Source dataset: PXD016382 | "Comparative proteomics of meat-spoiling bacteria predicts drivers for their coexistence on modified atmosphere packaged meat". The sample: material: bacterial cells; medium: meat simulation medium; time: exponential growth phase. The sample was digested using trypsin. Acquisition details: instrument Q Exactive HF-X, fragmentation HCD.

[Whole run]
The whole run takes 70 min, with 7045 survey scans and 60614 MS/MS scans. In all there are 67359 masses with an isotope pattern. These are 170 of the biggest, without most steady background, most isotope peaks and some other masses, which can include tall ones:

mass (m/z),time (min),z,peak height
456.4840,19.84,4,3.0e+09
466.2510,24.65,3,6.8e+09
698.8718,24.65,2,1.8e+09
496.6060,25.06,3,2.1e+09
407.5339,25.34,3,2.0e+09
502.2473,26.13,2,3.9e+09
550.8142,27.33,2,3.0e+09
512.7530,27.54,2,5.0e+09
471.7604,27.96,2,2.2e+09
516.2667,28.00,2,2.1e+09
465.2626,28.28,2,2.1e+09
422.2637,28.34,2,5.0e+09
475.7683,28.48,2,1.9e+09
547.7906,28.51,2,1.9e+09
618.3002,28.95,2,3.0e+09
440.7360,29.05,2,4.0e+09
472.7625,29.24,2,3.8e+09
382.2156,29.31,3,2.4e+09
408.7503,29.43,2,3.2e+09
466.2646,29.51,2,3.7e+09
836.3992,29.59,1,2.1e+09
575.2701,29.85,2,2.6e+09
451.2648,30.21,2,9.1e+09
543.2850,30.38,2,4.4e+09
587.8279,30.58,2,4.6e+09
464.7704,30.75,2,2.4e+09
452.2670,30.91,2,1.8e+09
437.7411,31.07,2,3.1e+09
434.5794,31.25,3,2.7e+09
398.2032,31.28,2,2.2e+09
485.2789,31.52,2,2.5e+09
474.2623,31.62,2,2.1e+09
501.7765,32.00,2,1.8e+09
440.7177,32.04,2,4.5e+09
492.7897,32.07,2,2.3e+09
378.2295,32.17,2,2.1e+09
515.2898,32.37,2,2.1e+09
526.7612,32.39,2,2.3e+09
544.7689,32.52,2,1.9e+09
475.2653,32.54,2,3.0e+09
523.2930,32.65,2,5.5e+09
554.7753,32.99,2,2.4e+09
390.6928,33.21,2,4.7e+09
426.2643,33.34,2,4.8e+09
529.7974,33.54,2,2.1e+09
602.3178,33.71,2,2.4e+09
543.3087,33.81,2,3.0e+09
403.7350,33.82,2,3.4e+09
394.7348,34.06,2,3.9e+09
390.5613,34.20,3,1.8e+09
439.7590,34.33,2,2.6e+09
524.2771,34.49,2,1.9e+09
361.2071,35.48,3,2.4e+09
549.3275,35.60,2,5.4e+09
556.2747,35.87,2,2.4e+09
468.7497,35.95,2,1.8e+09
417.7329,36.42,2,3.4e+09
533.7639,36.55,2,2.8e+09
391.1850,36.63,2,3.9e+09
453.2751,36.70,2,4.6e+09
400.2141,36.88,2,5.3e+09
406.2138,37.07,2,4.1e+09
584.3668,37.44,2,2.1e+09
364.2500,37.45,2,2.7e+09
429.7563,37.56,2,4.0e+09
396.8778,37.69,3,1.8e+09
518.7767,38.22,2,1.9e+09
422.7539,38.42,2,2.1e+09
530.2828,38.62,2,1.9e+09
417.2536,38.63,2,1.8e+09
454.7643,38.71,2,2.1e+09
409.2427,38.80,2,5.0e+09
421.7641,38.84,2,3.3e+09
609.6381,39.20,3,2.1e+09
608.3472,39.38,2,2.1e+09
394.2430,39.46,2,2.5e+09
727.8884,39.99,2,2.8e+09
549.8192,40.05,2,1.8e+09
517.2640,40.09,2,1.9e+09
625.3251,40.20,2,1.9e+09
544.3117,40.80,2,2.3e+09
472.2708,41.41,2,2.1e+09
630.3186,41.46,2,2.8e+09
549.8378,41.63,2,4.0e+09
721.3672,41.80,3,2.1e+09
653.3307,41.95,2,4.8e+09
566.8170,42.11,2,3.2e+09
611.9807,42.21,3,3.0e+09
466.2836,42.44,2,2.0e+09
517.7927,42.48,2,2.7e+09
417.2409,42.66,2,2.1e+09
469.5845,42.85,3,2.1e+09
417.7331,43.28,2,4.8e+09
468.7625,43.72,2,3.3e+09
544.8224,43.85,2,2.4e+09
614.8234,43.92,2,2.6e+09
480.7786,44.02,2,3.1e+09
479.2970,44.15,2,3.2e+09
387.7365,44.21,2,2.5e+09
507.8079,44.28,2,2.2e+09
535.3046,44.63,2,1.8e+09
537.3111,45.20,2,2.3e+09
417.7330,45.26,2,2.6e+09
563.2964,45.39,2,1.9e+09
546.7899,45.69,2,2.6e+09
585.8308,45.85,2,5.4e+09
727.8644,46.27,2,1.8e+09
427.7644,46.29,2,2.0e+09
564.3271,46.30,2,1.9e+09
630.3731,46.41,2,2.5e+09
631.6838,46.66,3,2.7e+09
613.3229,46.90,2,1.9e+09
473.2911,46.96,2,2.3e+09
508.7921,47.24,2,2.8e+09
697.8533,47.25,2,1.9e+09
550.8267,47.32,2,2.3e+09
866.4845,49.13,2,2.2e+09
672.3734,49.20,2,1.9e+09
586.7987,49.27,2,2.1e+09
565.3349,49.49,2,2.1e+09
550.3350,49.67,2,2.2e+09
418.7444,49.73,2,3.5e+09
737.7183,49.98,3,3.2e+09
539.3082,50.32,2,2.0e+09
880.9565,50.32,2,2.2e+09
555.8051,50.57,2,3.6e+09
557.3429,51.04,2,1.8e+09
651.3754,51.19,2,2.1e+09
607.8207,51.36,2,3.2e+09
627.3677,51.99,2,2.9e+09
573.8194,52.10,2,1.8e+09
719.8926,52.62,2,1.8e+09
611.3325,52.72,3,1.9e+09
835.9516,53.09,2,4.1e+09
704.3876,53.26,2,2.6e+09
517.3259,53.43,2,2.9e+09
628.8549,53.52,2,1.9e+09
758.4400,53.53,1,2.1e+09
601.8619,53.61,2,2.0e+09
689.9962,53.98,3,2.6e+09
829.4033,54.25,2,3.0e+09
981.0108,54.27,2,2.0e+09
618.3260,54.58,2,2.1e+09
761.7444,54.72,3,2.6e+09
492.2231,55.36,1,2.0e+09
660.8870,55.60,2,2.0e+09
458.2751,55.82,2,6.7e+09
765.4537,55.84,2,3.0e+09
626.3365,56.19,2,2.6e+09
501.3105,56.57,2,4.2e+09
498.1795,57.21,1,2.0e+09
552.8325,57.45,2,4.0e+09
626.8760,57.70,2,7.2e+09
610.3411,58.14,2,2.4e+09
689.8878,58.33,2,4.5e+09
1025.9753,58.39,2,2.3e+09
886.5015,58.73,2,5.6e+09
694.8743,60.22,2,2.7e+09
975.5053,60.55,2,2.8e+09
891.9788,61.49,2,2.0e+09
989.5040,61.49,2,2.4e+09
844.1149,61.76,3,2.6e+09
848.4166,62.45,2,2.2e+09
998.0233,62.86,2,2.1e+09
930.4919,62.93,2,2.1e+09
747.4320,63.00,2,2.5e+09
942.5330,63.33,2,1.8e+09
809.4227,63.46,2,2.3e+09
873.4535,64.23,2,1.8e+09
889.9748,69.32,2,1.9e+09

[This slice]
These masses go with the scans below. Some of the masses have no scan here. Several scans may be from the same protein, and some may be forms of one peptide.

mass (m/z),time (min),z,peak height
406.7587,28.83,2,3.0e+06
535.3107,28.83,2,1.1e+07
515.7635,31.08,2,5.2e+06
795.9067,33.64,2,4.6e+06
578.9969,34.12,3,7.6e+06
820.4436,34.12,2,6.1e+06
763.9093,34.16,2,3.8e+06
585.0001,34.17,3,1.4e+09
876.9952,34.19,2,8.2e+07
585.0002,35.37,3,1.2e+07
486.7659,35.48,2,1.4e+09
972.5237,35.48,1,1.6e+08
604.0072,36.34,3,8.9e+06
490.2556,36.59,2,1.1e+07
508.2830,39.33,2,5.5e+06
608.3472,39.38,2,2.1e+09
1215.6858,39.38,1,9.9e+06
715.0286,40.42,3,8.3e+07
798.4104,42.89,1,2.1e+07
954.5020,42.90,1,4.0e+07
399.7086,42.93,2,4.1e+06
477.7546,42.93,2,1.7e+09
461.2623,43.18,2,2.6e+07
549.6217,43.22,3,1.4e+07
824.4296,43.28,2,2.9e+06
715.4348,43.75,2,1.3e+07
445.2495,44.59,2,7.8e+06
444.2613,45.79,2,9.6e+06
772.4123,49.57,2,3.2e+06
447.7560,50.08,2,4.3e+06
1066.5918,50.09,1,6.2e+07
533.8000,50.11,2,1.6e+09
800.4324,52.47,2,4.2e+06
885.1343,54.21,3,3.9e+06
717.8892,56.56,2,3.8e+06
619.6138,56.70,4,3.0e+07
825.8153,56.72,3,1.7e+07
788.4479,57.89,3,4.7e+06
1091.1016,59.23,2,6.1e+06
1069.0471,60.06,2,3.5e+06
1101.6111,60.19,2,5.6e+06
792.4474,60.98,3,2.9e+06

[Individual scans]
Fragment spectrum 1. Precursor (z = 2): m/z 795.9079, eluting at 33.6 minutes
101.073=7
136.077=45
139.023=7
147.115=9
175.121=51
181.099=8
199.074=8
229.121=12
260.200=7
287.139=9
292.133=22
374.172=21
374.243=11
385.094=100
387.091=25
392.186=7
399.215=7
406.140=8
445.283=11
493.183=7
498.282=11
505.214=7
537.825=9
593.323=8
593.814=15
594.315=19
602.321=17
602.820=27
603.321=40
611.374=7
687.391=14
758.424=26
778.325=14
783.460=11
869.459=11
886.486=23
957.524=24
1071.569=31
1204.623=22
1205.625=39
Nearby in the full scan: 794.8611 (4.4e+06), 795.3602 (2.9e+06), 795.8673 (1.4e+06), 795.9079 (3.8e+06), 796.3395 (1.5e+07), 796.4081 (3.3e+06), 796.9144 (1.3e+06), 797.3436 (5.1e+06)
Plausible peptides: {"IDYQNAQANQANLK": "near certain"}
Source protein: ABC transporter substrate-binding protein (KIJ12_04440, A0A9Q3SYH2)
Annotation: 147.12 -> y1; 260.20 -> y2; 374.24 -> y3; 445.28 -> y4; 687.39 -> y6; 758.42 -> y7; 886.49 -> y8; 957.52 -> y9; 1071.57 -> y10; 229.12 -> b2; 392.19 -> b3; 869.46 -> y8-NH3; 374.17 -> b3-H2O; 101.07 -> Q immonium; 136.08 -> Y immonium

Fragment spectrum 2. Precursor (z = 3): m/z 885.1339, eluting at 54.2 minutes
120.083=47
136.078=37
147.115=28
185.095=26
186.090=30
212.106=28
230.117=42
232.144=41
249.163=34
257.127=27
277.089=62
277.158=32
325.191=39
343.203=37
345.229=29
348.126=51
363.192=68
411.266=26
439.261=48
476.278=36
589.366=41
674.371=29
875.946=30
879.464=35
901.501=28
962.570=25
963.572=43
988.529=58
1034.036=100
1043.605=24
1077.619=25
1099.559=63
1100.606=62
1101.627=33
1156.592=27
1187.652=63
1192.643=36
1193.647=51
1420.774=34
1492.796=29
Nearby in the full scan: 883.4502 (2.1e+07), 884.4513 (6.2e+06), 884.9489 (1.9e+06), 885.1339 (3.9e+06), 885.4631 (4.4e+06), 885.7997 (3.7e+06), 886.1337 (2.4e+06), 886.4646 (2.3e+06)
Plausible peptides: {"QTLIMPFQVHNGDAISGAVQSVNAR": "very likely"}
Source protein: Uncharacterized protein (C122C_1230, A0A9Q3XTX5)
Annotation: 674.37 -> y6; 901.50 -> y9; 988.53 -> y10; 1101.63 -> y11; 1034.04 -> y20++; 1099.56 -> y21++; 230.12 -> b2; 343.20 -> b3; 212.11 -> b2-H2O; 325.19 -> b3-H2O; 439.26 -> b4-NH3; 879.46 -> p-NH3+++; 120.08 -> F immonium
Likely interfering peptide: YLTGFSGGTGDGVVIIGR/2 at m/z 884.98, with 232.14 -> y2; 277.16 -> b2; 345.23 -> y3; 1043.61 -> y11; 1187.65 -> y13; 1492.80 -> y16

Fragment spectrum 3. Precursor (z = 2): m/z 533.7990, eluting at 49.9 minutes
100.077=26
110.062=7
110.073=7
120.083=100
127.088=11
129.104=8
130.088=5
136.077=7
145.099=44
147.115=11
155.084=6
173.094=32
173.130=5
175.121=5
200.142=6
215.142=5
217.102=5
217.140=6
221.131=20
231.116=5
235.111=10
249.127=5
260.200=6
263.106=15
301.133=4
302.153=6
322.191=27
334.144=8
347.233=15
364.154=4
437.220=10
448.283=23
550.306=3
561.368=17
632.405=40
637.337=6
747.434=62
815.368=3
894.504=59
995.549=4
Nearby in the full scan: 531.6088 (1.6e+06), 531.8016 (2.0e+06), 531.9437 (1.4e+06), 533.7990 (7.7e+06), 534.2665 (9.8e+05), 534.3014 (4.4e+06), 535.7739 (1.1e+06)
Plausible peptides: {"ATFDALTSLK": "near certain"}
Source protein: Small ribosomal subunit protein uS5 (rpsE, A0A9Q3SWX0)
Annotation: 147.12 -> y1; 260.20 -> y2; 347.23 -> y3; 448.28 -> y4; 561.37 -> y5; 632.41 -> y6; 747.43 -> y7; 894.50 -> y8; 995.55 -> y9; 173.09 -> b2; 129.10 -> y1-H2O; 130.09 -> y1-NH3; 155.08 -> b2-H2O; 302.15 -> b3-H2O; 145.10 -> a2; 215.14 -> internal LT; 221.13 -> internal TF-CO; 231.12 -> internal TF-H2O; 235.11 -> internal FD-CO; 249.13 -> internal TF; 263.11 -> internal FD; 334.14 -> internal FDA; 364.15 -> internal TFD; 120.08 -> F immonium

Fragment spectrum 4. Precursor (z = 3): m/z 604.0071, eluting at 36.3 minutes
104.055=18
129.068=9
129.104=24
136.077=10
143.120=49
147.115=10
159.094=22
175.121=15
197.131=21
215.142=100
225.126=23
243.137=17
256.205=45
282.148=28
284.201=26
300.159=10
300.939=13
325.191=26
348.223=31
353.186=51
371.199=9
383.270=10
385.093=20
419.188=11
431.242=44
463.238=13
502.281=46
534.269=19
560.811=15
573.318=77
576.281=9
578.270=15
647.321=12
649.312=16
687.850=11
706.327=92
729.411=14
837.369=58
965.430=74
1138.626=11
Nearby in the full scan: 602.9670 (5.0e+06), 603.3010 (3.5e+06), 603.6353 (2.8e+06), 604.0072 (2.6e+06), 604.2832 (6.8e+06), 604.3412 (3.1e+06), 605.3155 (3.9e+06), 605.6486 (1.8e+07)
Plausible peptides: {"(cam)-ILVKPAEEGSGVAAGGAAR": "long shot"}
Source protein: Small ribosomal subunit protein uS5 (rpsE, A0A9Q3SWX0), if the peptide is right
Annotation: 175.12 -> y1; 431.24 -> y5; 502.28 -> y6; 573.32 -> y7; 729.41 -> y9; 284.20 -> b2; 383.27 -> b3; 1138.63 -> b11; 560.81 -> b11-H2O++; 143.12 -> a1; 256.21 -> a2

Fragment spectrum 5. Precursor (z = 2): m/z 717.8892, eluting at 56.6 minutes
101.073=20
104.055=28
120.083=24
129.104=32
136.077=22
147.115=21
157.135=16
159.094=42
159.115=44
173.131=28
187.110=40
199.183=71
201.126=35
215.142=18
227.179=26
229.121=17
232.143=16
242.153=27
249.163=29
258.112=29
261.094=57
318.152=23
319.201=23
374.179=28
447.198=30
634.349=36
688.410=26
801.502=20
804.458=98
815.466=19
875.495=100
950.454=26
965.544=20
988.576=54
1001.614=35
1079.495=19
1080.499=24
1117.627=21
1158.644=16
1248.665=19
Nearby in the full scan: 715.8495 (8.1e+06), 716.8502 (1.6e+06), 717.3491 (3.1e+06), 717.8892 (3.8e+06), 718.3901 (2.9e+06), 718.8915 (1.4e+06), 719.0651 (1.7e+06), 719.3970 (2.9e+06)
Plausible peptides: {"SVMELAGITDVTAK": "near certain"}
Source protein: Small ribosomal subunit protein uS5 (rpsE, A0A9Q3SWX0)
Annotation: 147.12 -> y1; 319.20 -> y3; 634.35 -> y6; 804.46 -> y8; 875.50 -> y9; 988.58 -> y10; 1117.63 -> y11; 1248.67 -> y12; 187.11 -> b2; 318.15 -> b3; 447.20 -> b4; 129.10 -> y1-H2O; 201.13 -> y2-NH3; 159.12 -> a2; 215.14 -> internal IT; 242.15 -> internal LAG; 261.09 -> internal ME; 374.18 -> internal MEL; 104.06 -> M immonium

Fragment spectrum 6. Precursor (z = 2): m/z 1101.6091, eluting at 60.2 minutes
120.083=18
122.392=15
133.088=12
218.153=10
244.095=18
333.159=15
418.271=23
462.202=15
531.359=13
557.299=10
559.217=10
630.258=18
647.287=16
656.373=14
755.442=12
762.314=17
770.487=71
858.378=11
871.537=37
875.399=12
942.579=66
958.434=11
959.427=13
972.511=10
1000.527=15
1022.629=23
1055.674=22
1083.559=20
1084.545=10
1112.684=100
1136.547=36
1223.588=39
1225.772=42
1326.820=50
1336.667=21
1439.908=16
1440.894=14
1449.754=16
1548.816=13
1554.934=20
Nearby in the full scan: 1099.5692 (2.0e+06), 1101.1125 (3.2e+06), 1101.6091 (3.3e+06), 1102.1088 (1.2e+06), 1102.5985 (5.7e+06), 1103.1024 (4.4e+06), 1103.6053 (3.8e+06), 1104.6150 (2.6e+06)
Plausible peptides: {"FANENADLTLGIATPAALSLAK isolated at M+1": "near certain"}
Source protein: ABC transporter substrate-binding protein (KIJ12_04440, A0A9Q3SYH2)
Annotation: 218.15 -> y2; 418.27 -> y4; 531.36 -> y5; 770.49 -> y8; 871.54 -> y9; 942.58 -> y10; 1055.67 -> y11; 1112.68 -> y12; 1225.77 -> y13; 1326.82 -> y14; 1439.91 -> y15; 1554.93 -> y16; 333.16 -> b3; 462.20 -> b4; 647.29 -> b6; 762.31 -> b7; 875.40 -> b8; 559.22 -> b5-NH3; 630.26 -> b6-NH3; 858.38 -> b8-NH3; 958.43 -> b9-H2O; 959.43 -> b9-NH3; 244.10 -> internal NE; 120.08 -> F immonium

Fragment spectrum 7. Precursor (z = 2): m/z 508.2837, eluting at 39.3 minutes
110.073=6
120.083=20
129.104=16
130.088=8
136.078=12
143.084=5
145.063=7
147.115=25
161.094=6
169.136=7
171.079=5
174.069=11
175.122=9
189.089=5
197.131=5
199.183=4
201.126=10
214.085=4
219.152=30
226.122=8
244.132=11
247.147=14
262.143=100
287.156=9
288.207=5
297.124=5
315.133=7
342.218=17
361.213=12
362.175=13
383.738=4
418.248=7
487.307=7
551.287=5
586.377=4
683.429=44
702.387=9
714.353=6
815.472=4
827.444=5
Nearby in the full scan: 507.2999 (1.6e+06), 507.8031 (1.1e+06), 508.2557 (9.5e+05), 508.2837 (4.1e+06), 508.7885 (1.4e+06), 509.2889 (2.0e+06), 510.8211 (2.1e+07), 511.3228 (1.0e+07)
Plausible peptides: {"GSSTPVNVVR": "near certain"}
Source protein: Small ribosomal subunit protein uS5 (rpsE, A0A9Q3SWX0)
Annotation: 175.12 -> y1; 487.31 -> y4; 586.38 -> y5; 683.43 -> y6; 342.22 -> y6++; 145.06 -> b2; 383.74 -> y7-H2O++; 214.09 -> b3-H2O; 315.13 -> b4-H2O

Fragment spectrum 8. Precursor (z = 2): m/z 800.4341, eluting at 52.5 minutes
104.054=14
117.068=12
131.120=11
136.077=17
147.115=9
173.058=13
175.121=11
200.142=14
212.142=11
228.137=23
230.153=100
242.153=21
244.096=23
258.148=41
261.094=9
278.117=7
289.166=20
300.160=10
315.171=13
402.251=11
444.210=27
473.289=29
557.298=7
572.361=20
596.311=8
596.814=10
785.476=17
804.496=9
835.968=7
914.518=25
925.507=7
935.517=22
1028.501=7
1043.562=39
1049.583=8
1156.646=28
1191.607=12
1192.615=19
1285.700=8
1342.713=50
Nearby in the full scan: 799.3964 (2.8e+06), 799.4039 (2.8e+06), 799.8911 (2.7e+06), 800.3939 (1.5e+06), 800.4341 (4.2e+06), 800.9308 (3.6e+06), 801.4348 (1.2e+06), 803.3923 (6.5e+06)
Plausible peptides: {"(cam)-SLGELEENVVAINR": "toss-up"}
Source protein: Small ribosomal subunit protein uS5 (rpsE, A0A9Q3SWX0), if the peptide is right
Annotation: 175.12 -> y1; 289.17 -> y2; 402.25 -> y3; 473.29 -> y4; 572.36 -> y5; 785.48 -> y7; 914.52 -> y8; 1043.56 -> y9; 1156.65 -> y10; 1285.70 -> y11; 1342.71 -> y12; 258.15 -> b2; 315.17 -> b3; 444.21 -> b4; 557.30 -> b5; 1028.50 -> b9; 117.07 -> a1; 230.15 -> a2; 200.14 -> internal IN-CO; 228.14 -> internal IN; 244.10 -> internal EN; 300.16 -> internal LGE

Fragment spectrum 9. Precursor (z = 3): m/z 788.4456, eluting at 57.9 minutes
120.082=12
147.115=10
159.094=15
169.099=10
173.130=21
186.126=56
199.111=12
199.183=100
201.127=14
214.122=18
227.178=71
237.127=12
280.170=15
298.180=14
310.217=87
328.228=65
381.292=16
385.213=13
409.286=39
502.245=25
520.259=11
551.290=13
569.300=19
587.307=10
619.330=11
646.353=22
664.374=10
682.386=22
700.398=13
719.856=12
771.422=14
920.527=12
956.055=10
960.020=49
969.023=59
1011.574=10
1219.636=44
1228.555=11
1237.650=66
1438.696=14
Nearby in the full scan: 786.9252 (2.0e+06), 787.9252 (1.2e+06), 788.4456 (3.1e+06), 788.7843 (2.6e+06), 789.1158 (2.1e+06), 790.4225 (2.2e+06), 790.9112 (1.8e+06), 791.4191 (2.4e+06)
Plausible peptides: {"LITVPTVSTTIPHDVLGVW(ox)GGGK": "long shot"}
Source protein: Small ribosomal subunit protein uS5 (rpsE, A0A9Q3SWX0), if the peptide is right
Annotation: 147.12 -> y1; 520.26 -> y5; 619.33 -> y6; 1237.65 -> y12; 969.02 -> y19++; 227.18 -> b2; 328.23 -> b3; 186.13 -> y2-H2O; 1219.64 -> y12-H2O; 960.02 -> y19-H2O++; 310.22 -> b3-H2O; 409.29 -> b4-H2O; 199.18 -> a2; 173.13 -> internal TV-CO; 199.11 -> internal PT; 201.13 -> internal TV; 280.17 -> internal TVP-H2O; 298.18 -> internal TVP; 385.21 -> internal PTVS; 159.09 -> W immonium

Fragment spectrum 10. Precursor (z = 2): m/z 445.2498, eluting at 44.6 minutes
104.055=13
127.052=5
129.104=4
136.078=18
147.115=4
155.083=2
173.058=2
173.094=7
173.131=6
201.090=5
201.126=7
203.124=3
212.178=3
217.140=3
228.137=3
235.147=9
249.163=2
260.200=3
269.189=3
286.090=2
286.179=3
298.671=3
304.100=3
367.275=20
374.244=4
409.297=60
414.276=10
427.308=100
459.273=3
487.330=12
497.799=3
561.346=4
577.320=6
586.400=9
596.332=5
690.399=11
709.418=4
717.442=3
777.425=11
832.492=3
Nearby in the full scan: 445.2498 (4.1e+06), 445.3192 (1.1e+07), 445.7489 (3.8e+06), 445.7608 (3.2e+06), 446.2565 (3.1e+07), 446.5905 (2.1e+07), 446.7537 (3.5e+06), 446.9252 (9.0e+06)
Plausible peptides: {"GDMVINLK": "very likely"}
Source protein: ABC transporter substrate-binding protein (KIJ12_04440, A0A9Q3SYH2)
Annotation: 147.12 -> y1; 260.20 -> y2; 374.24 -> y3; 487.33 -> y4; 586.40 -> y5; 717.44 -> y6; 173.06 -> b2; 304.10 -> b3; 129.10 -> y1-H2O; 286.09 -> b3-H2O; 104.06 -> M immonium

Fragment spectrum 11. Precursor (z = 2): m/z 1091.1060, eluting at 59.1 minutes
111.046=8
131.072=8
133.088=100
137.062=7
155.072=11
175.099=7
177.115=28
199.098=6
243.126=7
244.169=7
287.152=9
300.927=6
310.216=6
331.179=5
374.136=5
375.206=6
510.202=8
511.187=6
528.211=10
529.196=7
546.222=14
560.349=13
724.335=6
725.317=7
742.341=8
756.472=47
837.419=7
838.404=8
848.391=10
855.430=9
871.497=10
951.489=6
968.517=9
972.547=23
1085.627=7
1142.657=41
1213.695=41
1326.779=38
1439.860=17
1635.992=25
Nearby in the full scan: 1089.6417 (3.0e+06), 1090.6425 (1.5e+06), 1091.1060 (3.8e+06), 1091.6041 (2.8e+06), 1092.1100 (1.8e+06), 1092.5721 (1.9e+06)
Plausible peptides: {"TADGNSPVILAGITDPVGSGLVK": "very likely"}
Source protein: ABC transporter substrate-binding protein (KIJ12_04440, A0A9Q3SYH2)
Annotation: 560.35 -> y6; 756.47 -> y8; 871.50 -> y9; 972.55 -> y10; 1085.63 -> y11; 1142.66 -> y12; 1213.70 -> y13; 1326.78 -> y14; 1439.86 -> y15; 1635.99 -> y17; 546.22 -> b6; 742.34 -> b8; 855.43 -> b9; 968.52 -> b10; 528.21 -> b6-H2O; 529.20 -> b6-NH3; 724.34 -> b8-H2O; 725.32 -> b8-NH3; 837.42 -> b9-H2O; 838.40 -> b9-NH3; 951.49 -> b10-NH3; 310.22 -> internal PVI; 374.14 -> internal DGNS

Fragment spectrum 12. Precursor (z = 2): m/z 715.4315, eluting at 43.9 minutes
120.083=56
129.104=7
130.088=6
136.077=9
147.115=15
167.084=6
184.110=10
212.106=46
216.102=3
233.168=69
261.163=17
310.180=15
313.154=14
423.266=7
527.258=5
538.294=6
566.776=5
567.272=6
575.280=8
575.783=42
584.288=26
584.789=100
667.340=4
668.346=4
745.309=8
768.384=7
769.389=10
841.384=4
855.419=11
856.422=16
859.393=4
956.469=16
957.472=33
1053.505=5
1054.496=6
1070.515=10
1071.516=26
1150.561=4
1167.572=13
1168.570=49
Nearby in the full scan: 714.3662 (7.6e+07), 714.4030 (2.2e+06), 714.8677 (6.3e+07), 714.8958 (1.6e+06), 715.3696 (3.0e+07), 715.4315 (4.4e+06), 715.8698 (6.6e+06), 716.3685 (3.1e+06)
Plausible peptides: not identified

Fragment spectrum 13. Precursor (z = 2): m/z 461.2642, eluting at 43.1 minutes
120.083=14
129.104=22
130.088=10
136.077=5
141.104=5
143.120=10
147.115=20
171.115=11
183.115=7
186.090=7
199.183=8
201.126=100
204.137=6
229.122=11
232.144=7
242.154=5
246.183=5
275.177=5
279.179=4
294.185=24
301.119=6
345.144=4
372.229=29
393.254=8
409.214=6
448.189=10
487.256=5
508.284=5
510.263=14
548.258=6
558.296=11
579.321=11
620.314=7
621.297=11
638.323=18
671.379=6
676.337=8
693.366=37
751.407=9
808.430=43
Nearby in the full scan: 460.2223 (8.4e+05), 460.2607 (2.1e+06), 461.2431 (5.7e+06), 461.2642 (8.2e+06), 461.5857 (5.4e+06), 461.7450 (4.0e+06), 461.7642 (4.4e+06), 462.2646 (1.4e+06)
Plausible peptides: {"LGIQTDFK": "near certain"}
Source protein: Uncharacterized protein (C122C_1230, A0A9Q3XTX5)
Annotation: 147.12 -> y1; 294.19 -> y2; 409.21 -> y3; 510.26 -> y4; 638.32 -> y5; 751.41 -> y6; 808.43 -> y7; 171.12 -> b2; 129.10 -> y1-H2O; 130.09 -> y1-NH3; 620.31 -> y5-H2O; 621.30 -> y5-NH3; 143.12 -> a2; 345.14 -> internal QTD; 120.08 -> F immonium

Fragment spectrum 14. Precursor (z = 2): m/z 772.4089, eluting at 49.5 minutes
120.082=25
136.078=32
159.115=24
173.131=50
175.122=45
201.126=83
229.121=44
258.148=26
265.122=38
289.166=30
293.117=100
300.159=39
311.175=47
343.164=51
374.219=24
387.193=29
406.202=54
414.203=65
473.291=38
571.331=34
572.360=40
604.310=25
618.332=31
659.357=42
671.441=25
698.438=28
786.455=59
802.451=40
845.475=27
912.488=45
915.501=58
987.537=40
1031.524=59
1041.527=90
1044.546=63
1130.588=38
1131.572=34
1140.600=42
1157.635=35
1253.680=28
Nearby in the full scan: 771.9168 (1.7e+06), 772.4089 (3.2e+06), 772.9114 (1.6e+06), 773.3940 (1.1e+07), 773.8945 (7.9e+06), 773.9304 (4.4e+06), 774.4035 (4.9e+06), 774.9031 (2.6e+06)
Plausible peptides: {"SLGELEEN(deam)VVAINR": "near certain"}
Source protein: Small ribosomal subunit protein uS5 (rpsE, A0A9Q3SWX0)
Annotation: 175.12 -> y1; 289.17 -> y2; 473.29 -> y4; 572.36 -> y5; 786.46 -> y7; 915.50 -> y8; 1044.55 -> y9; 1157.64 -> y10; 201.13 -> b2; 258.15 -> b3; 387.19 -> b4; 1140.60 -> y10-NH3; 173.13 -> a2; 300.16 -> internal LGE

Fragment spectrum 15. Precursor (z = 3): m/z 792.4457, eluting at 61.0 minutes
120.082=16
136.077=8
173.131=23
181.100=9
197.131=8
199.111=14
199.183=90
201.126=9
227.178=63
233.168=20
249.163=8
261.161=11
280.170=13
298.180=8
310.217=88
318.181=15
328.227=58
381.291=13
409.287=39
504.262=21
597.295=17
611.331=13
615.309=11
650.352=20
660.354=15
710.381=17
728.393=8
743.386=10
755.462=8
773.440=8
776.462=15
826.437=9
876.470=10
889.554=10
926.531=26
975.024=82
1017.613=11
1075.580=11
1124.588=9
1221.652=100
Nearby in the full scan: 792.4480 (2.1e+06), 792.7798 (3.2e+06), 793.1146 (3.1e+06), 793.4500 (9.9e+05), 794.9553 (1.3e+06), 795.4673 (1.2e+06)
Plausible peptides: {"LITVPTVS(fo)TTIPHDVLGVWGGGK": "long shot", "LITVPTVST(fo)TIPHDVLGVWGGGK": "long shot", "LITVPTVSTT(fo)IPHDVLGVWGGGK": "long shot"}
The fragments leave the site open.
Source protein: Small ribosomal subunit protein uS5 (rpsE, A0A9Q3SWX0), if the peptide is right
Annotation for the leading candidate: 261.16 -> y3; 318.18 -> y4; 504.26 -> y5; 660.35 -> y7; 773.44 -> y8; 1221.65 -> y12; 611.33 -> y12++; 826.44 -> y16++; 975.02 -> y19++; 227.18 -> b2; 328.23 -> b3; 310.22 -> b3-H2O; 409.29 -> b4-H2O; 199.18 -> a2; 173.13 -> internal TV-CO; 181.10 -> internal PT-H2O; 197.13 -> internal VP; 199.11 -> internal PT; 201.13 -> internal TV; 280.17 -> internal TVP-H2O; 298.18 -> internal TVP; 615.31 -> internal PTVS(fo)TT

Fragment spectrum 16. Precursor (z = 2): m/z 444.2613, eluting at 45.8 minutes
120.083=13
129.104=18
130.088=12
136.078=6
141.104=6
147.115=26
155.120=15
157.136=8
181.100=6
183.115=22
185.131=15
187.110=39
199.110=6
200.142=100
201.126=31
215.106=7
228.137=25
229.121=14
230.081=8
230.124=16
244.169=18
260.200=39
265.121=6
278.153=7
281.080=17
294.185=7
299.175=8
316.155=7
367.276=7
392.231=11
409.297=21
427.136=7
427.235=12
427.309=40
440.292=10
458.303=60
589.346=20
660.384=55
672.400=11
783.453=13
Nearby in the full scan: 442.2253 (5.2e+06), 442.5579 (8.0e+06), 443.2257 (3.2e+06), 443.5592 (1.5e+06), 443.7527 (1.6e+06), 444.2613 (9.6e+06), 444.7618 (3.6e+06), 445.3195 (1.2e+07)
Plausible peptides: {"NLAMPTLK": "near certain"}
Source protein: Uncharacterized protein (C122C_1230, A0A9Q3XTX5)
Annotation: 147.12 -> y1; 260.20 -> y2; 458.30 -> y4; 589.35 -> y5; 660.38 -> y6; 228.14 -> b2; 299.18 -> b3; 129.10 -> y1-H2O; 130.09 -> y1-NH3; 440.29 -> y4-H2O; 200.14 -> a2; 157.14 -> internal LA-CO; 181.10 -> internal PT-H2O; 185.13 -> internal LA; 199.11 -> internal PT

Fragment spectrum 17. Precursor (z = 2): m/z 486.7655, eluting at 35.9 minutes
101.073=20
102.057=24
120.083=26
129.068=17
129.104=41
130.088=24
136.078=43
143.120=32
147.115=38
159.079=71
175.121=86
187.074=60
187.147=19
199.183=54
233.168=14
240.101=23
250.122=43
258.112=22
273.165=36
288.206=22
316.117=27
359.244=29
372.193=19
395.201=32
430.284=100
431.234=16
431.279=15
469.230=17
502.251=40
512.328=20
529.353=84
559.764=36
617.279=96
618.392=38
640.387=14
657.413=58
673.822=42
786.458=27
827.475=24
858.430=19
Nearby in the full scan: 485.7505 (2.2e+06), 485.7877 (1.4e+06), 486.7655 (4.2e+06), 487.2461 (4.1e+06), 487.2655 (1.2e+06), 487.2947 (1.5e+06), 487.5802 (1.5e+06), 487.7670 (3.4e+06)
Plausible peptides: {"DAEQVAALR": "near certain"}
Source protein: Small ribosomal subunit protein uS5 (rpsE, A0A9Q3SWX0)
Annotation: 175.12 -> y1; 288.21 -> y2; 359.24 -> y3; 430.28 -> y4; 529.35 -> y5; 657.41 -> y6; 786.46 -> y7; 187.07 -> b2; 316.12 -> b3; 512.33 -> y5-NH3; 640.39 -> y6-NH3; 159.08 -> a2; 240.10 -> internal EQ-H2O; 258.11 -> internal EQ; 101.07 -> Q immonium; 102.06 -> E immonium

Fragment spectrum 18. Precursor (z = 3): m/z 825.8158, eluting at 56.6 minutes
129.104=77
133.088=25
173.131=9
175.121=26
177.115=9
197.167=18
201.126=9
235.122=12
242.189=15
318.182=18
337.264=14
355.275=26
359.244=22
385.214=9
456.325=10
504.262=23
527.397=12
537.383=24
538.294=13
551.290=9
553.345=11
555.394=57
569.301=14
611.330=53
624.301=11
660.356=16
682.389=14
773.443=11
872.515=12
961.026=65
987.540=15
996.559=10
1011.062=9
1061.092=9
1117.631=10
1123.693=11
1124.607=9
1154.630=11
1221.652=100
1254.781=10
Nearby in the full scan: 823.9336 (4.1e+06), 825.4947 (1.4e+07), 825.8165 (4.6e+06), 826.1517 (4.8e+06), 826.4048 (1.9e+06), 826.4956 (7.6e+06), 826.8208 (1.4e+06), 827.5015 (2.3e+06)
Plausible peptides: {"KLITVPTVSTTIPHDVLGVWGGGK": "near certain"}
Source protein: Small ribosomal subunit protein uS5 (rpsE, A0A9Q3SWX0)
Annotation: 318.18 -> y4; 504.26 -> y5; 660.36 -> y7; 773.44 -> y8; 872.52 -> y9; 987.54 -> y10; 1124.61 -> y11; 1221.65 -> y12; 611.33 -> y12++; 961.03 -> y19++; 1061.09 -> y21++; 1117.63 -> y22++; 242.19 -> b2; 355.28 -> b3; 456.33 -> b4; 555.39 -> b5; 1254.78 -> b12; 129.10 -> y1-H2O; 337.26 -> b3-H2O; 537.38 -> b5-H2O; 1123.69 -> b11-H2O; 527.40 -> a5; 173.13 -> internal TV-CO; 201.13 -> internal TV; 235.12 -> internal PH; 385.21 -> internal PTVS

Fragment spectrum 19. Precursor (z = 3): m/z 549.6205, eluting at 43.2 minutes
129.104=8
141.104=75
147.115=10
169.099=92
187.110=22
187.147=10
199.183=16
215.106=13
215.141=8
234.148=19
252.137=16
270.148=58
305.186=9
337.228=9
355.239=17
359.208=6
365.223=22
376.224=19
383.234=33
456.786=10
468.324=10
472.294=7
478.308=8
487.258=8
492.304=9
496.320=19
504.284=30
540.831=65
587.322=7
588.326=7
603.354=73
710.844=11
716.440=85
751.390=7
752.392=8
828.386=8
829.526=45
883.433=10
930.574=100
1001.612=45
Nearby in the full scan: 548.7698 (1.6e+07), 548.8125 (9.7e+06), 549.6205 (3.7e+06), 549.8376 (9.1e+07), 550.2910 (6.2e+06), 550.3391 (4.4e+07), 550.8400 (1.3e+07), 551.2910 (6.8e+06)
Plausible peptides: {"LIYSTLQHSENWR": "toss-up"}
Source protein: Uncharacterized protein (C122C_1230, A0A9Q3XTX5), if the peptide is right
Annotation: 828.39 -> y6; 710.84 -> y11++; 199.18 -> a2

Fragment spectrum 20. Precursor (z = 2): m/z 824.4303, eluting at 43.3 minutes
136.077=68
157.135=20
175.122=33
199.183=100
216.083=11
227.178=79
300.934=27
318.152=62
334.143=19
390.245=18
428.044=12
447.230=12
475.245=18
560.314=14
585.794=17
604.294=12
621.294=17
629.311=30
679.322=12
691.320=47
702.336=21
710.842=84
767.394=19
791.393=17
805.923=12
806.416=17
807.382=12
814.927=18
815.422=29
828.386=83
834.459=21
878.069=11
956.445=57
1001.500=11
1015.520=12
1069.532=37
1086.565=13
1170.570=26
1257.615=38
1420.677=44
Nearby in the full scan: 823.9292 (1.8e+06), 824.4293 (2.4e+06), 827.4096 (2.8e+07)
Plausible peptides: {"LIYSTLQHSENWR isolated at M+1": "near certain"}
Source protein: Uncharacterized protein (C122C_1230, A0A9Q3XTX5)
Annotation: 175.12 -> y1; 475.25 -> y3; 604.29 -> y4; 691.32 -> y5; 828.39 -> y6; 956.45 -> y7; 1069.53 -> y8; 1170.57 -> y9; 585.79 -> y9++; 1257.62 -> y10; 629.31 -> y10++; 1420.68 -> y11; 710.84 -> y11++; 767.39 -> y12++; 227.18 -> b2; 390.25 -> b3; 702.34 -> y11-NH3++; 560.31 -> b5-H2O; 199.18 -> a2; 814.93 -> p-H2O++; 815.42 -> p-NH3++; 136.08 -> Y immonium

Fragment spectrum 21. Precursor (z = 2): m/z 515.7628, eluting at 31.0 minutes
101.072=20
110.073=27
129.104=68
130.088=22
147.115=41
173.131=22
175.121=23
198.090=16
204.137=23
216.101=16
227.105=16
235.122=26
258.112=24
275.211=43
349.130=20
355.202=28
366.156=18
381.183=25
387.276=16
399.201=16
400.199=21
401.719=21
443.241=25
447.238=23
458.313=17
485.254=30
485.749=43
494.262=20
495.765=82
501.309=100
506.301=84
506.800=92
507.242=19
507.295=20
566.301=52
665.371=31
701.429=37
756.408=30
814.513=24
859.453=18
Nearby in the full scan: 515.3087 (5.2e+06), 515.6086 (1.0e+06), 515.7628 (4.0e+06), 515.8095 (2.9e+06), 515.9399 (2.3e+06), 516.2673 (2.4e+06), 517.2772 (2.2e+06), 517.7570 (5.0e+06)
Plausible peptides: {"(carb)-QGHVGFGTGK": "very likely"}
Source protein: Small ribosomal subunit protein uS5 (rpsE, A0A9Q3SWX0)
Annotation: 147.12 -> y1; 204.14 -> y2; 566.30 -> y6; 665.37 -> y7; 401.72 -> y8++; 859.45 -> y9; 366.16 -> b3; 129.10 -> y1-H2O; 130.09 -> y1-NH3; 349.13 -> b3-NH3; 198.09 -> internal GTG-H2O; 216.10 -> internal GTG; 101.07 -> Q immonium; 110.07 -> H immonium

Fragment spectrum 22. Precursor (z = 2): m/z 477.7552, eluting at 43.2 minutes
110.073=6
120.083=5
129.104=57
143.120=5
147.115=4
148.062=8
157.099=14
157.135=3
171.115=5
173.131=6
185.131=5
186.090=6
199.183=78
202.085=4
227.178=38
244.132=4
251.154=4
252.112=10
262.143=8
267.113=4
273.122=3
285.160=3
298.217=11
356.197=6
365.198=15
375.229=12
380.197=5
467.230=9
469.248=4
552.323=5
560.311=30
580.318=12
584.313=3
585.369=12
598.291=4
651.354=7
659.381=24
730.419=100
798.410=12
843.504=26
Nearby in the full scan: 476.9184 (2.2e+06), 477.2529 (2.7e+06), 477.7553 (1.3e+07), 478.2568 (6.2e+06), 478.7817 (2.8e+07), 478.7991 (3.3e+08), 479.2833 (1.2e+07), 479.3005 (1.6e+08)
Plausible peptides: {"GVSLEHLAE": "near certain"}
Source protein: Small ribosomal subunit protein uS5 (rpsE, A0A9Q3SWX0)
Annotation: 148.06 -> y1; 469.25 -> y4; 598.29 -> y5; 798.41 -> y7; 157.10 -> b2; 244.13 -> b3; 129.10 -> a2; 110.07 -> H immonium

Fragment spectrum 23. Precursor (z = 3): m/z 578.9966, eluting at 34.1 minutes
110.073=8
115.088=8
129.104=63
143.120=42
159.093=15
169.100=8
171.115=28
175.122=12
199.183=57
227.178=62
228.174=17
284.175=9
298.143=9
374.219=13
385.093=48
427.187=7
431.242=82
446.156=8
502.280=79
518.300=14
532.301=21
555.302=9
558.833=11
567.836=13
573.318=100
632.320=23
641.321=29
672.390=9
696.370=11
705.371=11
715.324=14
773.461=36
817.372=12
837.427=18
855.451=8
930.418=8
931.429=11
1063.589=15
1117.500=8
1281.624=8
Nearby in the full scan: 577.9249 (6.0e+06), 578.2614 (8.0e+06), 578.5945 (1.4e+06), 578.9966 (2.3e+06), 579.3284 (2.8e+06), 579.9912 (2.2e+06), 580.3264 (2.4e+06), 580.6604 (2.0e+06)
Plausible peptides: {"ILVKPAEEGS(-h2o)GVAAGGAAR": "toss-up", "ILVKPAEE(-h2o)GSGVAAGGAAR": "long shot", "ILVKPAE(-h2o)EGSGVAAGGAAR": "long shot"}
The fragments leave the site open.
Source protein: Small ribosomal subunit protein uS5 (rpsE, A0A9Q3SWX0)
Annotation for the leading candidate: 175.12 -> y1; 374.22 -> y4; 431.24 -> y5; 502.28 -> y6; 573.32 -> y7; 672.39 -> y8; 855.45 -> y11; 1281.62 -> y15; 641.32 -> y15++; 705.37 -> y16++; 227.18 -> b2; 1063.59 -> b11; 532.30 -> b11++; 632.32 -> y15-H2O++; 696.37 -> y16-H2O++; 199.18 -> a2; 143.12 -> internal VA-CO; 169.10 -> internal PA; 171.12 -> internal VA; 228.17 -> internal VK; 298.14 -> internal PAE; 427.19 -> internal PAEE

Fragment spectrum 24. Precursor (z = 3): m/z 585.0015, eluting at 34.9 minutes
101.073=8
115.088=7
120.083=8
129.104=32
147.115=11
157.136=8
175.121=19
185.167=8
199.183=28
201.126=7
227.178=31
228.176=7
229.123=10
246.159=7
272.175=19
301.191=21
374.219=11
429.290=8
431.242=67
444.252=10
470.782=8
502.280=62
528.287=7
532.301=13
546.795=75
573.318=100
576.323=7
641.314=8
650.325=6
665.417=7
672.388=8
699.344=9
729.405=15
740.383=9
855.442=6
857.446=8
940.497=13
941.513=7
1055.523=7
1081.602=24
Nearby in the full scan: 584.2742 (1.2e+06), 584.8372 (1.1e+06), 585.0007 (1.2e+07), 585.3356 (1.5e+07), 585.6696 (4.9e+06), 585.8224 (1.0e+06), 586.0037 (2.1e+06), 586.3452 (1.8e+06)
Plausible peptides: {"ILVKPAEEGSGVAAGGAAR": "near certain"}
Source protein: Small ribosomal subunit protein uS5 (rpsE, A0A9Q3SWX0)
Annotation: 175.12 -> y1; 246.16 -> y2; 374.22 -> y4; 431.24 -> y5; 502.28 -> y6; 573.32 -> y7; 672.39 -> y8; 729.41 -> y9; 650.33 -> y15++; 227.18 -> b2; 1081.60 -> b11; 532.30 -> b11-H2O++; 199.18 -> a2; 228.18 -> internal VK

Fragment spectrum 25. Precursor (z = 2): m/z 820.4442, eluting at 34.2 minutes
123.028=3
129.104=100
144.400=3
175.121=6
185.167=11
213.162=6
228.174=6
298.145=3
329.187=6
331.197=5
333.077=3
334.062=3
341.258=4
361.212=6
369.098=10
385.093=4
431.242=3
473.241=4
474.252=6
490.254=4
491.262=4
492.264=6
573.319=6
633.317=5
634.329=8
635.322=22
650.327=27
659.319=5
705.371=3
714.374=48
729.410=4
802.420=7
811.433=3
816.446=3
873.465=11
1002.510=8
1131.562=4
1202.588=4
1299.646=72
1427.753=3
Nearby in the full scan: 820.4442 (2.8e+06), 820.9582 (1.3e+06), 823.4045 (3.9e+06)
Against scan 24, this peptide measures about 113.11 Da lighter. Shared peaks include that scan's y1, y5, y7, y9 and y15++.
Plausible peptides: {"LVKPAEEGSGVAAGGAAR": "very likely"}
Source protein: Small ribosomal subunit protein uS5 (rpsE, A0A9Q3SWX0)
Annotation: 175.12 -> y1; 431.24 -> y5; 573.32 -> y7; 729.41 -> y9; 816.45 -> y10; 873.47 -> y11; 1002.51 -> y12; 1131.56 -> y13; 1202.59 -> y14; 1299.65 -> y15; 650.33 -> y15++; 1427.75 -> y16; 714.37 -> y16++; 213.16 -> b2; 341.26 -> b3; 705.37 -> y16-H2O++; 185.17 -> a2; 228.17 -> internal VK; 298.15 -> internal PAE

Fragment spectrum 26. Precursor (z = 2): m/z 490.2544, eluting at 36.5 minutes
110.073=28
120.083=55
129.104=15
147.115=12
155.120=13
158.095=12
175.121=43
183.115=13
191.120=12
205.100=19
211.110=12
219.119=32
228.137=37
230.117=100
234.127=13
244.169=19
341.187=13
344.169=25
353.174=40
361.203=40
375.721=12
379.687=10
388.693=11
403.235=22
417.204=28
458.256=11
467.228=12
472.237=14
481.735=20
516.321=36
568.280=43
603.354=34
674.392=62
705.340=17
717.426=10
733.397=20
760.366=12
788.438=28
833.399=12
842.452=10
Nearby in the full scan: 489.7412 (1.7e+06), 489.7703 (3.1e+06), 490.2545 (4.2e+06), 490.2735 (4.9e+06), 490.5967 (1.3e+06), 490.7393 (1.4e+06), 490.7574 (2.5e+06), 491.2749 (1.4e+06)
Plausible peptides: {"M(ox)VEFVNPK": "very likely"}
Source protein: Small ribosomal subunit protein uS5 (rpsE, A0A9Q3SWX0)
Annotation: 147.12 -> y1; 244.17 -> y2; 733.40 -> y6; 833.40 -> b7; 341.19 -> y3-NH3; 219.12 -> a2; 481.74 -> p-NH3++; 120.08 -> F immonium

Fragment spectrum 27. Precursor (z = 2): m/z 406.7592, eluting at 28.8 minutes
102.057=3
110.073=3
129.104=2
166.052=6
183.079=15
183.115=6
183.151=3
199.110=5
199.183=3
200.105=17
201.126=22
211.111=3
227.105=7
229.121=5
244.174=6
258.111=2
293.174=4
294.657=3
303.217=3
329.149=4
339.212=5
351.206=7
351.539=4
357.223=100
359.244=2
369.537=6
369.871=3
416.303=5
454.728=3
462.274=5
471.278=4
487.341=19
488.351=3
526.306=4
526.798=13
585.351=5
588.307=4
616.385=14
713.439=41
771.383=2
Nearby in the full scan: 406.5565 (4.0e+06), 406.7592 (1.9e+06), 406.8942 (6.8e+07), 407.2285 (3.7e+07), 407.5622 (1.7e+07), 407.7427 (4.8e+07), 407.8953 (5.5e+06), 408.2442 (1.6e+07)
Plausible peptides: {"VPEAIRK": "near certain"}
Source protein: Small ribosomal subunit protein uS5 (rpsE, A0A9Q3SWX0)
Annotation: 303.22 -> y2; 416.30 -> y3; 487.34 -> y4; 244.17 -> y4++; 616.39 -> y5; 713.44 -> y6; 357.22 -> y6++; 129.10 -> y1-H2O; 199.11 -> internal PE-CO; 227.11 -> internal PE; 102.06 -> E immonium

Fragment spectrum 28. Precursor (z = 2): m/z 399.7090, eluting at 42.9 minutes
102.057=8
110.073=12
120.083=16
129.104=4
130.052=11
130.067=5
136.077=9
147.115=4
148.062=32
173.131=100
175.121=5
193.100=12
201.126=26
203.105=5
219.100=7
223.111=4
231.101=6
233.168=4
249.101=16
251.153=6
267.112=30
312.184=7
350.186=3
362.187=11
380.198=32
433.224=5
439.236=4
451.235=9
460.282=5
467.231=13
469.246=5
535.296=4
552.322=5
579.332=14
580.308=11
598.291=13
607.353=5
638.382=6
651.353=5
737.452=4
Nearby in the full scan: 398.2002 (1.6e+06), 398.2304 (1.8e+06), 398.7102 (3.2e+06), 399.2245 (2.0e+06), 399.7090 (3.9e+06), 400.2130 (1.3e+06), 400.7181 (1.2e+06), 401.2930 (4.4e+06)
Compared with scan 22, this peptide measures about 156.09 Da lighter. The two peak together, so the shorter may have broken off the longer in the ion source. Shared peaks include scan 22's y1, y4 and y5.
Plausible peptides: {"SLEHLAE": "near certain"}
Source protein: Small ribosomal subunit protein uS5 (rpsE, A0A9Q3SWX0)
Annotation: 148.06 -> y1; 219.10 -> y2; 469.25 -> y4; 598.29 -> y5; 201.13 -> b2; 467.23 -> b4; 651.35 -> b6; 130.05 -> y1-H2O; 451.24 -> y4-H2O; 173.13 -> a2; 439.24 -> a4; 249.10 -> internal EH-H2O; 251.15 -> internal HL; 267.11 -> internal EH; 362.19 -> internal LEH-H2O; 380.20 -> internal LEH; 102.06 -> E immonium; 110.07 -> H immonium

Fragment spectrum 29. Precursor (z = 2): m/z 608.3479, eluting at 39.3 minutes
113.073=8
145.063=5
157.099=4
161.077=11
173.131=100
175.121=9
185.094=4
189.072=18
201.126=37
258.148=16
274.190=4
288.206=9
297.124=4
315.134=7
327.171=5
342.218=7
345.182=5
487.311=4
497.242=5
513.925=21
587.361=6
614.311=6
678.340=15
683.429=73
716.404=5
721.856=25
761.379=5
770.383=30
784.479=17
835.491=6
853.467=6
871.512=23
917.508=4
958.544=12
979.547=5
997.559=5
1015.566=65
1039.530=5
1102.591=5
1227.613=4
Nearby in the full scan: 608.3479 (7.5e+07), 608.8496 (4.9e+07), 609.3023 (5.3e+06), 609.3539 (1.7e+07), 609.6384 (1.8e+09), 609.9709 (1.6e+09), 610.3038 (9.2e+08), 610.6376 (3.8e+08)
Compared with scan 7, this peptide measures about 200.13 Da heavier. Recurring here: scan 7's y1, y6 and y6++. Moved by the same mass: that scan's b2 to 345.18 (b4 here).
Plausible peptides: {"SLGSSTPVNVVR": "near certain"}
Source protein: Small ribosomal subunit protein uS5 (rpsE, A0A9Q3SWX0)
Annotation: 175.12 -> y1; 274.19 -> y2; 683.43 -> y6; 342.22 -> y6++; 784.48 -> y7; 871.51 -> y8; 958.54 -> y9; 1015.57 -> y10; 201.13 -> b2; 258.15 -> b3; 345.18 -> b4; 997.56 -> y10-H2O; 327.17 -> b4-H2O; 173.13 -> a2; 145.06 -> internal GS

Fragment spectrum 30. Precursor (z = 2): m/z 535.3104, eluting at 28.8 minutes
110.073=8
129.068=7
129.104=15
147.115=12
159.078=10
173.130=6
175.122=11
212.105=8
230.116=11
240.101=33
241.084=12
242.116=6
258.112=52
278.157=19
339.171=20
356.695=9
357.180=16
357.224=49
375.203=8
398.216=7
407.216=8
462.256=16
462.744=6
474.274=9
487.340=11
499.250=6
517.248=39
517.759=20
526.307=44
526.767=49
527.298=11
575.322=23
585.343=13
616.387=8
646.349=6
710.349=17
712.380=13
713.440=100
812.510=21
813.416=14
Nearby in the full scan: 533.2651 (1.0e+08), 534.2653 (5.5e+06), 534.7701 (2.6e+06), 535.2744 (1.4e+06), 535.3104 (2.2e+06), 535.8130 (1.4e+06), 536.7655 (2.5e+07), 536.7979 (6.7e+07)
Against scan 27, the neutral mass is about 257.10 Da heavier. The two peak together, so the shorter may have broken off the longer in the ion source. Recurring here: scan 27's y4, y5, y6 and y6++.
Plausible peptides: {"QEVPEAIRK": "near certain"}
Source protein: Small ribosomal subunit protein uS5 (rpsE, A0A9Q3SWX0)
Annotation: 147.12 -> y1; 487.34 -> y4; 616.39 -> y5; 713.44 -> y6; 357.22 -> y6++; 812.51 -> y7; 258.11 -> b2; 357.18 -> b3; 462.26 -> b8++; 129.10 -> y1-H2O; 240.10 -> b2-H2O; 241.08 -> b2-NH3; 339.17 -> b3-H2O; 230.12 -> a2; 526.31 -> p-H2O++

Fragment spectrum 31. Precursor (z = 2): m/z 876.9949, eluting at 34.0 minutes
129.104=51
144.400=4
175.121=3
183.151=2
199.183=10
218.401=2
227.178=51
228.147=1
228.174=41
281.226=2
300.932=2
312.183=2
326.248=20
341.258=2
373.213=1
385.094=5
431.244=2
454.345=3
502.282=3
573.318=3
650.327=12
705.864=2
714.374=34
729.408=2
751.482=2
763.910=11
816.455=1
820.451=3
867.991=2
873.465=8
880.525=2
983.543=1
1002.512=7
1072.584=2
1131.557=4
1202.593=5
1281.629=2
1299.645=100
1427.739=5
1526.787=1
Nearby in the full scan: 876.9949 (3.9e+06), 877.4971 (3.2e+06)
The same neutral mass as scan 24, in a different charge state. The peaks in common include that scan's b2, y1, y5, y6, y7, y9 and y15++.
Plausible peptides: {"ILVKPAEEGSGVAAGGAAR": "near certain"}
Source protein: Small ribosomal subunit protein uS5 (rpsE, A0A9Q3SWX0)
Annotation: 175.12 -> y1; 431.24 -> y5; 502.28 -> y6; 573.32 -> y7; 729.41 -> y9; 873.47 -> y11; 1002.51 -> y12; 1131.56 -> y13; 1202.59 -> y14; 1299.65 -> y15; 650.33 -> y15++; 1427.74 -> y16; 714.37 -> y16++; 763.91 -> y17++; 820.45 -> y18++; 227.18 -> b2; 326.25 -> b3; 454.35 -> b4; 751.48 -> b7; 880.53 -> b8; 228.15 -> y2-H2O; 1281.63 -> y15-H2O; 705.86 -> y16-NH3++; 199.18 -> a2; 867.99 -> p-H2O++; 228.17 -> internal VK; 341.26 -> internal LVK

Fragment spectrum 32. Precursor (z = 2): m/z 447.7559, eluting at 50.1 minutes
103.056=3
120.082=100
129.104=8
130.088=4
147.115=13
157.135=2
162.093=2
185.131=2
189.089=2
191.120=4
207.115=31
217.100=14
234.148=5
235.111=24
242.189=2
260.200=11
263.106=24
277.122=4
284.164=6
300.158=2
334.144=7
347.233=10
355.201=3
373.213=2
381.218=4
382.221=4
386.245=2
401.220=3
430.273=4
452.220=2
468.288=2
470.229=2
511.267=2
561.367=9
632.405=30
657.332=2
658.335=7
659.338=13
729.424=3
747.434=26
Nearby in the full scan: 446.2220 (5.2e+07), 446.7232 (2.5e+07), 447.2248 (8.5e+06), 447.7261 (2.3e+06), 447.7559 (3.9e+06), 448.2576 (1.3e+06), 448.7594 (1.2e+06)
Against scan 3, this peptide measures about 172.09 Da lighter. The two peak together, so the shorter may have broken off the longer in the ion source. Recurring here: scan 3's y1, y2, y3, y5, y6 and y7.
Plausible peptides: {"FDALTSLK": "near certain"}
Source protein: Small ribosomal subunit protein uS5 (rpsE, A0A9Q3SWX0)
Annotation: 147.12 -> y1; 260.20 -> y2; 347.23 -> y3; 561.37 -> y5; 632.41 -> y6; 747.43 -> y7; 263.11 -> b2; 334.14 -> b3; 129.10 -> y1-H2O; 130.09 -> y1-NH3; 242.19 -> y2-H2O; 430.27 -> y4-H2O; 729.42 -> y7-H2O; 235.11 -> a2; 157.14 -> internal AL-CO; 185.13 -> internal AL; 189.09 -> internal TS; 300.16 -> internal DAL; 373.21 -> internal ALTS; 120.08 -> F immonium

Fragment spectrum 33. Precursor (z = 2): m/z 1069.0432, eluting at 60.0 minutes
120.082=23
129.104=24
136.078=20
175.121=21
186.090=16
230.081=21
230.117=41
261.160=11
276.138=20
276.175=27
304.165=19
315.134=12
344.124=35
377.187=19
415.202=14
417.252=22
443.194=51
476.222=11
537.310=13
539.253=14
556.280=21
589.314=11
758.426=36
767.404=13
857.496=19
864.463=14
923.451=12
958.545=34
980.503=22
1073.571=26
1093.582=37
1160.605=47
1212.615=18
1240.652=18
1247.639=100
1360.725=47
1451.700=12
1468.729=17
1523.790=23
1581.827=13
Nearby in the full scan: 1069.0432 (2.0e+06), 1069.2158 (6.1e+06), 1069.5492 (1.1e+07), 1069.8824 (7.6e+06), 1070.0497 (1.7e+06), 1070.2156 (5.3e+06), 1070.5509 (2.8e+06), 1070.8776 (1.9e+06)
Plausible peptides: {"DNNVLIQQTMNVTEYLNK": "near certain"}
Source protein: Uncharacterized protein (C122C_1230, A0A9Q3XTX5)
Annotation: 261.16 -> y2; 537.31 -> y4; 767.40 -> y6; 1212.62 -> y10; 1468.73 -> y12; 1581.83 -> y13; 230.08 -> b2; 344.12 -> b3; 443.19 -> b4; 556.28 -> b5; 129.10 -> y1-H2O; 1451.70 -> y12-NH3; 539.25 -> b5-NH3; 415.20 -> a4; 136.08 -> Y immonium

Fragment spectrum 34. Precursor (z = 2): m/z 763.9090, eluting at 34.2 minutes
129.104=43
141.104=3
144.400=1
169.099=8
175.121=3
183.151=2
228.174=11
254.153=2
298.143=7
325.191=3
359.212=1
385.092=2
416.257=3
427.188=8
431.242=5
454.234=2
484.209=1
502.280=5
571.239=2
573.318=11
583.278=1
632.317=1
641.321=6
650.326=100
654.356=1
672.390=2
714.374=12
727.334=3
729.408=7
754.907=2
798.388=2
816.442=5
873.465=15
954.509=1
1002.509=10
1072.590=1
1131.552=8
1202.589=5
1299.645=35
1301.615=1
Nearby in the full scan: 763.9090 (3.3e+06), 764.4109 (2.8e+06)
Compared with scan 25, this peptide measures about 113.07 Da lighter. Shared peaks include that scan's y10, y11, y12, y13, y14, y15, y15++ and y16++.
Plausible peptides: {"VKPAEEGSGVAAGGAAR": "near certain"}
Source protein: Small ribosomal subunit protein uS5 (rpsE, A0A9Q3SWX0)
Annotation: 175.12 -> y1; 431.24 -> y5; 502.28 -> y6; 573.32 -> y7; 672.39 -> y8; 729.41 -> y9; 816.44 -> y10; 873.47 -> y11; 1002.51 -> y12; 1131.55 -> y13; 1202.59 -> y14; 1299.65 -> y15; 650.33 -> y15++; 714.37 -> y16++; 228.17 -> b2; 654.36 -> b6; 954.51 -> b10; 754.91 -> p-H2O++; 141.10 -> internal PA-CO; 169.10 -> internal PA; 298.14 -> internal PAE; 427.19 -> internal PAEE; 484.21 -> internal PAEEG; 571.24 -> internal PAEEGS

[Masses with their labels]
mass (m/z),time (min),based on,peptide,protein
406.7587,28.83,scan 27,VPEAIRK,rpsE
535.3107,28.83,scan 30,QEVPEAIRK,rpsE
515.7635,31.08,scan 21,(carb)-QGHVGFGTGK,rpsE
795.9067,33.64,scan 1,IDYQNAQANQANLK,ABC transporter substrate-binding protein (A0A9Q3SYH2)
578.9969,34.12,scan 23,ILVKPAEEGS(-h2o)GVAAGGAAR (site uncertain),rpsE
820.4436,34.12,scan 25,LVKPAEEGSGVAAGGAAR,rpsE
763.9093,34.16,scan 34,VKPAEEGSGVAAGGAAR,rpsE
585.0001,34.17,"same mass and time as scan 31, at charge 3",ILVKPAEEGSGVAAGGAAR,rpsE
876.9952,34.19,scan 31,ILVKPAEEGSGVAAGGAAR,rpsE
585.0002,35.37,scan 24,ILVKPAEEGSGVAAGGAAR,rpsE
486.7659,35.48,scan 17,DAEQVAALR,rpsE
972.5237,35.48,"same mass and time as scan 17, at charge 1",DAEQVAALR,rpsE
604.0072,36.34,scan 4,(cam)-ILVKPAEEGSGVAAGGAAR (only a guess),"rpsE, if the peptide is right"
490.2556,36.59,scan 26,M(ox)VEFVNPK,rpsE
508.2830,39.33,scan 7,GSSTPVNVVR,rpsE
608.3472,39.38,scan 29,SLGSSTPVNVVR,rpsE
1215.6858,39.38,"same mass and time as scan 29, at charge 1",SLGSSTPVNVVR,rpsE
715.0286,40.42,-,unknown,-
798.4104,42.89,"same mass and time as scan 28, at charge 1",SLEHLAE,rpsE
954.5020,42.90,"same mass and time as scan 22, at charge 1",GVSLEHLAE,rpsE
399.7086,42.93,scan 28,SLEHLAE,rpsE
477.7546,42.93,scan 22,GVSLEHLAE,rpsE
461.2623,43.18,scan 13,LGIQTDFK,Uncharacterized protein (A0A9Q3XTX5)
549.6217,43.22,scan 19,LIYSTLQHSENWR (only a guess),"Uncharacterized protein (A0A9Q3XTX5), if the peptide is right"
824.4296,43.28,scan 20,LIYSTLQHSENWR isolated at M+1,Uncharacterized protein (A0A9Q3XTX5)
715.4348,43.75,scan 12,unknown,-
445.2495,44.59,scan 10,GDMVINLK,ABC transporter substrate-binding protein (A0A9Q3SYH2)
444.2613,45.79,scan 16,NLAMPTLK,Uncharacterized protein (A0A9Q3XTX5)
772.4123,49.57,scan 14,SLGELEEN(deam)VVAINR,rpsE
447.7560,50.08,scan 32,FDALTSLK,rpsE
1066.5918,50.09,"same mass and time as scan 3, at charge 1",ATFDALTSLK,rpsE
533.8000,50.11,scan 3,ATFDALTSLK,rpsE
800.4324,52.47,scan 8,(cam)-SLGELEENVVAINR (uncertain),"rpsE, if the peptide is right"
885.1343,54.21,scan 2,QTLIMPFQVHNGDAISGAVQSVNAR,Uncharacterized protein (A0A9Q3XTX5)
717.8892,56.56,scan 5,SVMELAGITDVTAK,rpsE
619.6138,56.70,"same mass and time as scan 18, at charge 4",KLITVPTVSTTIPHDVLGVWGGGK,rpsE
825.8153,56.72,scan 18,KLITVPTVSTTIPHDVLGVWGGGK,rpsE
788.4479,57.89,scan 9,LITVPTVSTTIPHDVLGVW(ox)GGGK (only a guess),"rpsE, if the peptide is right"
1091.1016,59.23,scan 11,TADGNSPVILAGITDPVGSGLVK,ABC transporter substrate-binding protein (A0A9Q3SYH2)
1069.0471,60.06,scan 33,DNNVLIQQTMNVTEYLNK,Uncharacterized protein (A0A9Q3XTX5)
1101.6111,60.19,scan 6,FANENADLTLGIATPAALSLAK isolated at M+1,ABC transporter substrate-binding protein (A0A9Q3SYH2)
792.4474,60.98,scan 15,LITVPTVS(fo)TTIPHDVLGVWGGGK (only a guess),"rpsE, if the peptide is right"

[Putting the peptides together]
- Scans 1, 6, 10 and 11: 4 peptides of ABC transporter substrate-binding protein (KIJ12_04440, A0A9Q3SYH2). These scans cover residues 73-86, 92-136 and 302-309 of its 334 residues.
- Scans 2, 13, 16, 20 and 33: 5 peptides of Uncharacterized protein (C122C_1230, A0A9Q3XTX5). These scans cover residues 21-38, 42-66, 121-128, 139-146 and 183-195 of its 244 residues. Scan 19 may belong here too.
- Scans 3, 5, 7, 14, 17, 18, 21, 22, 23, 24, 25, 26, 27, 28, 29, 30, 31, 32 and 34: 17 peptides of Small ribosomal subunit protein uS5 (rpsE, A0A9Q3SWX0). These scans cover residues 1-22, 45-54, 56-64 and 72-168 of its 168 residues. Scans 4, 8, 9 and 15 may belong here too.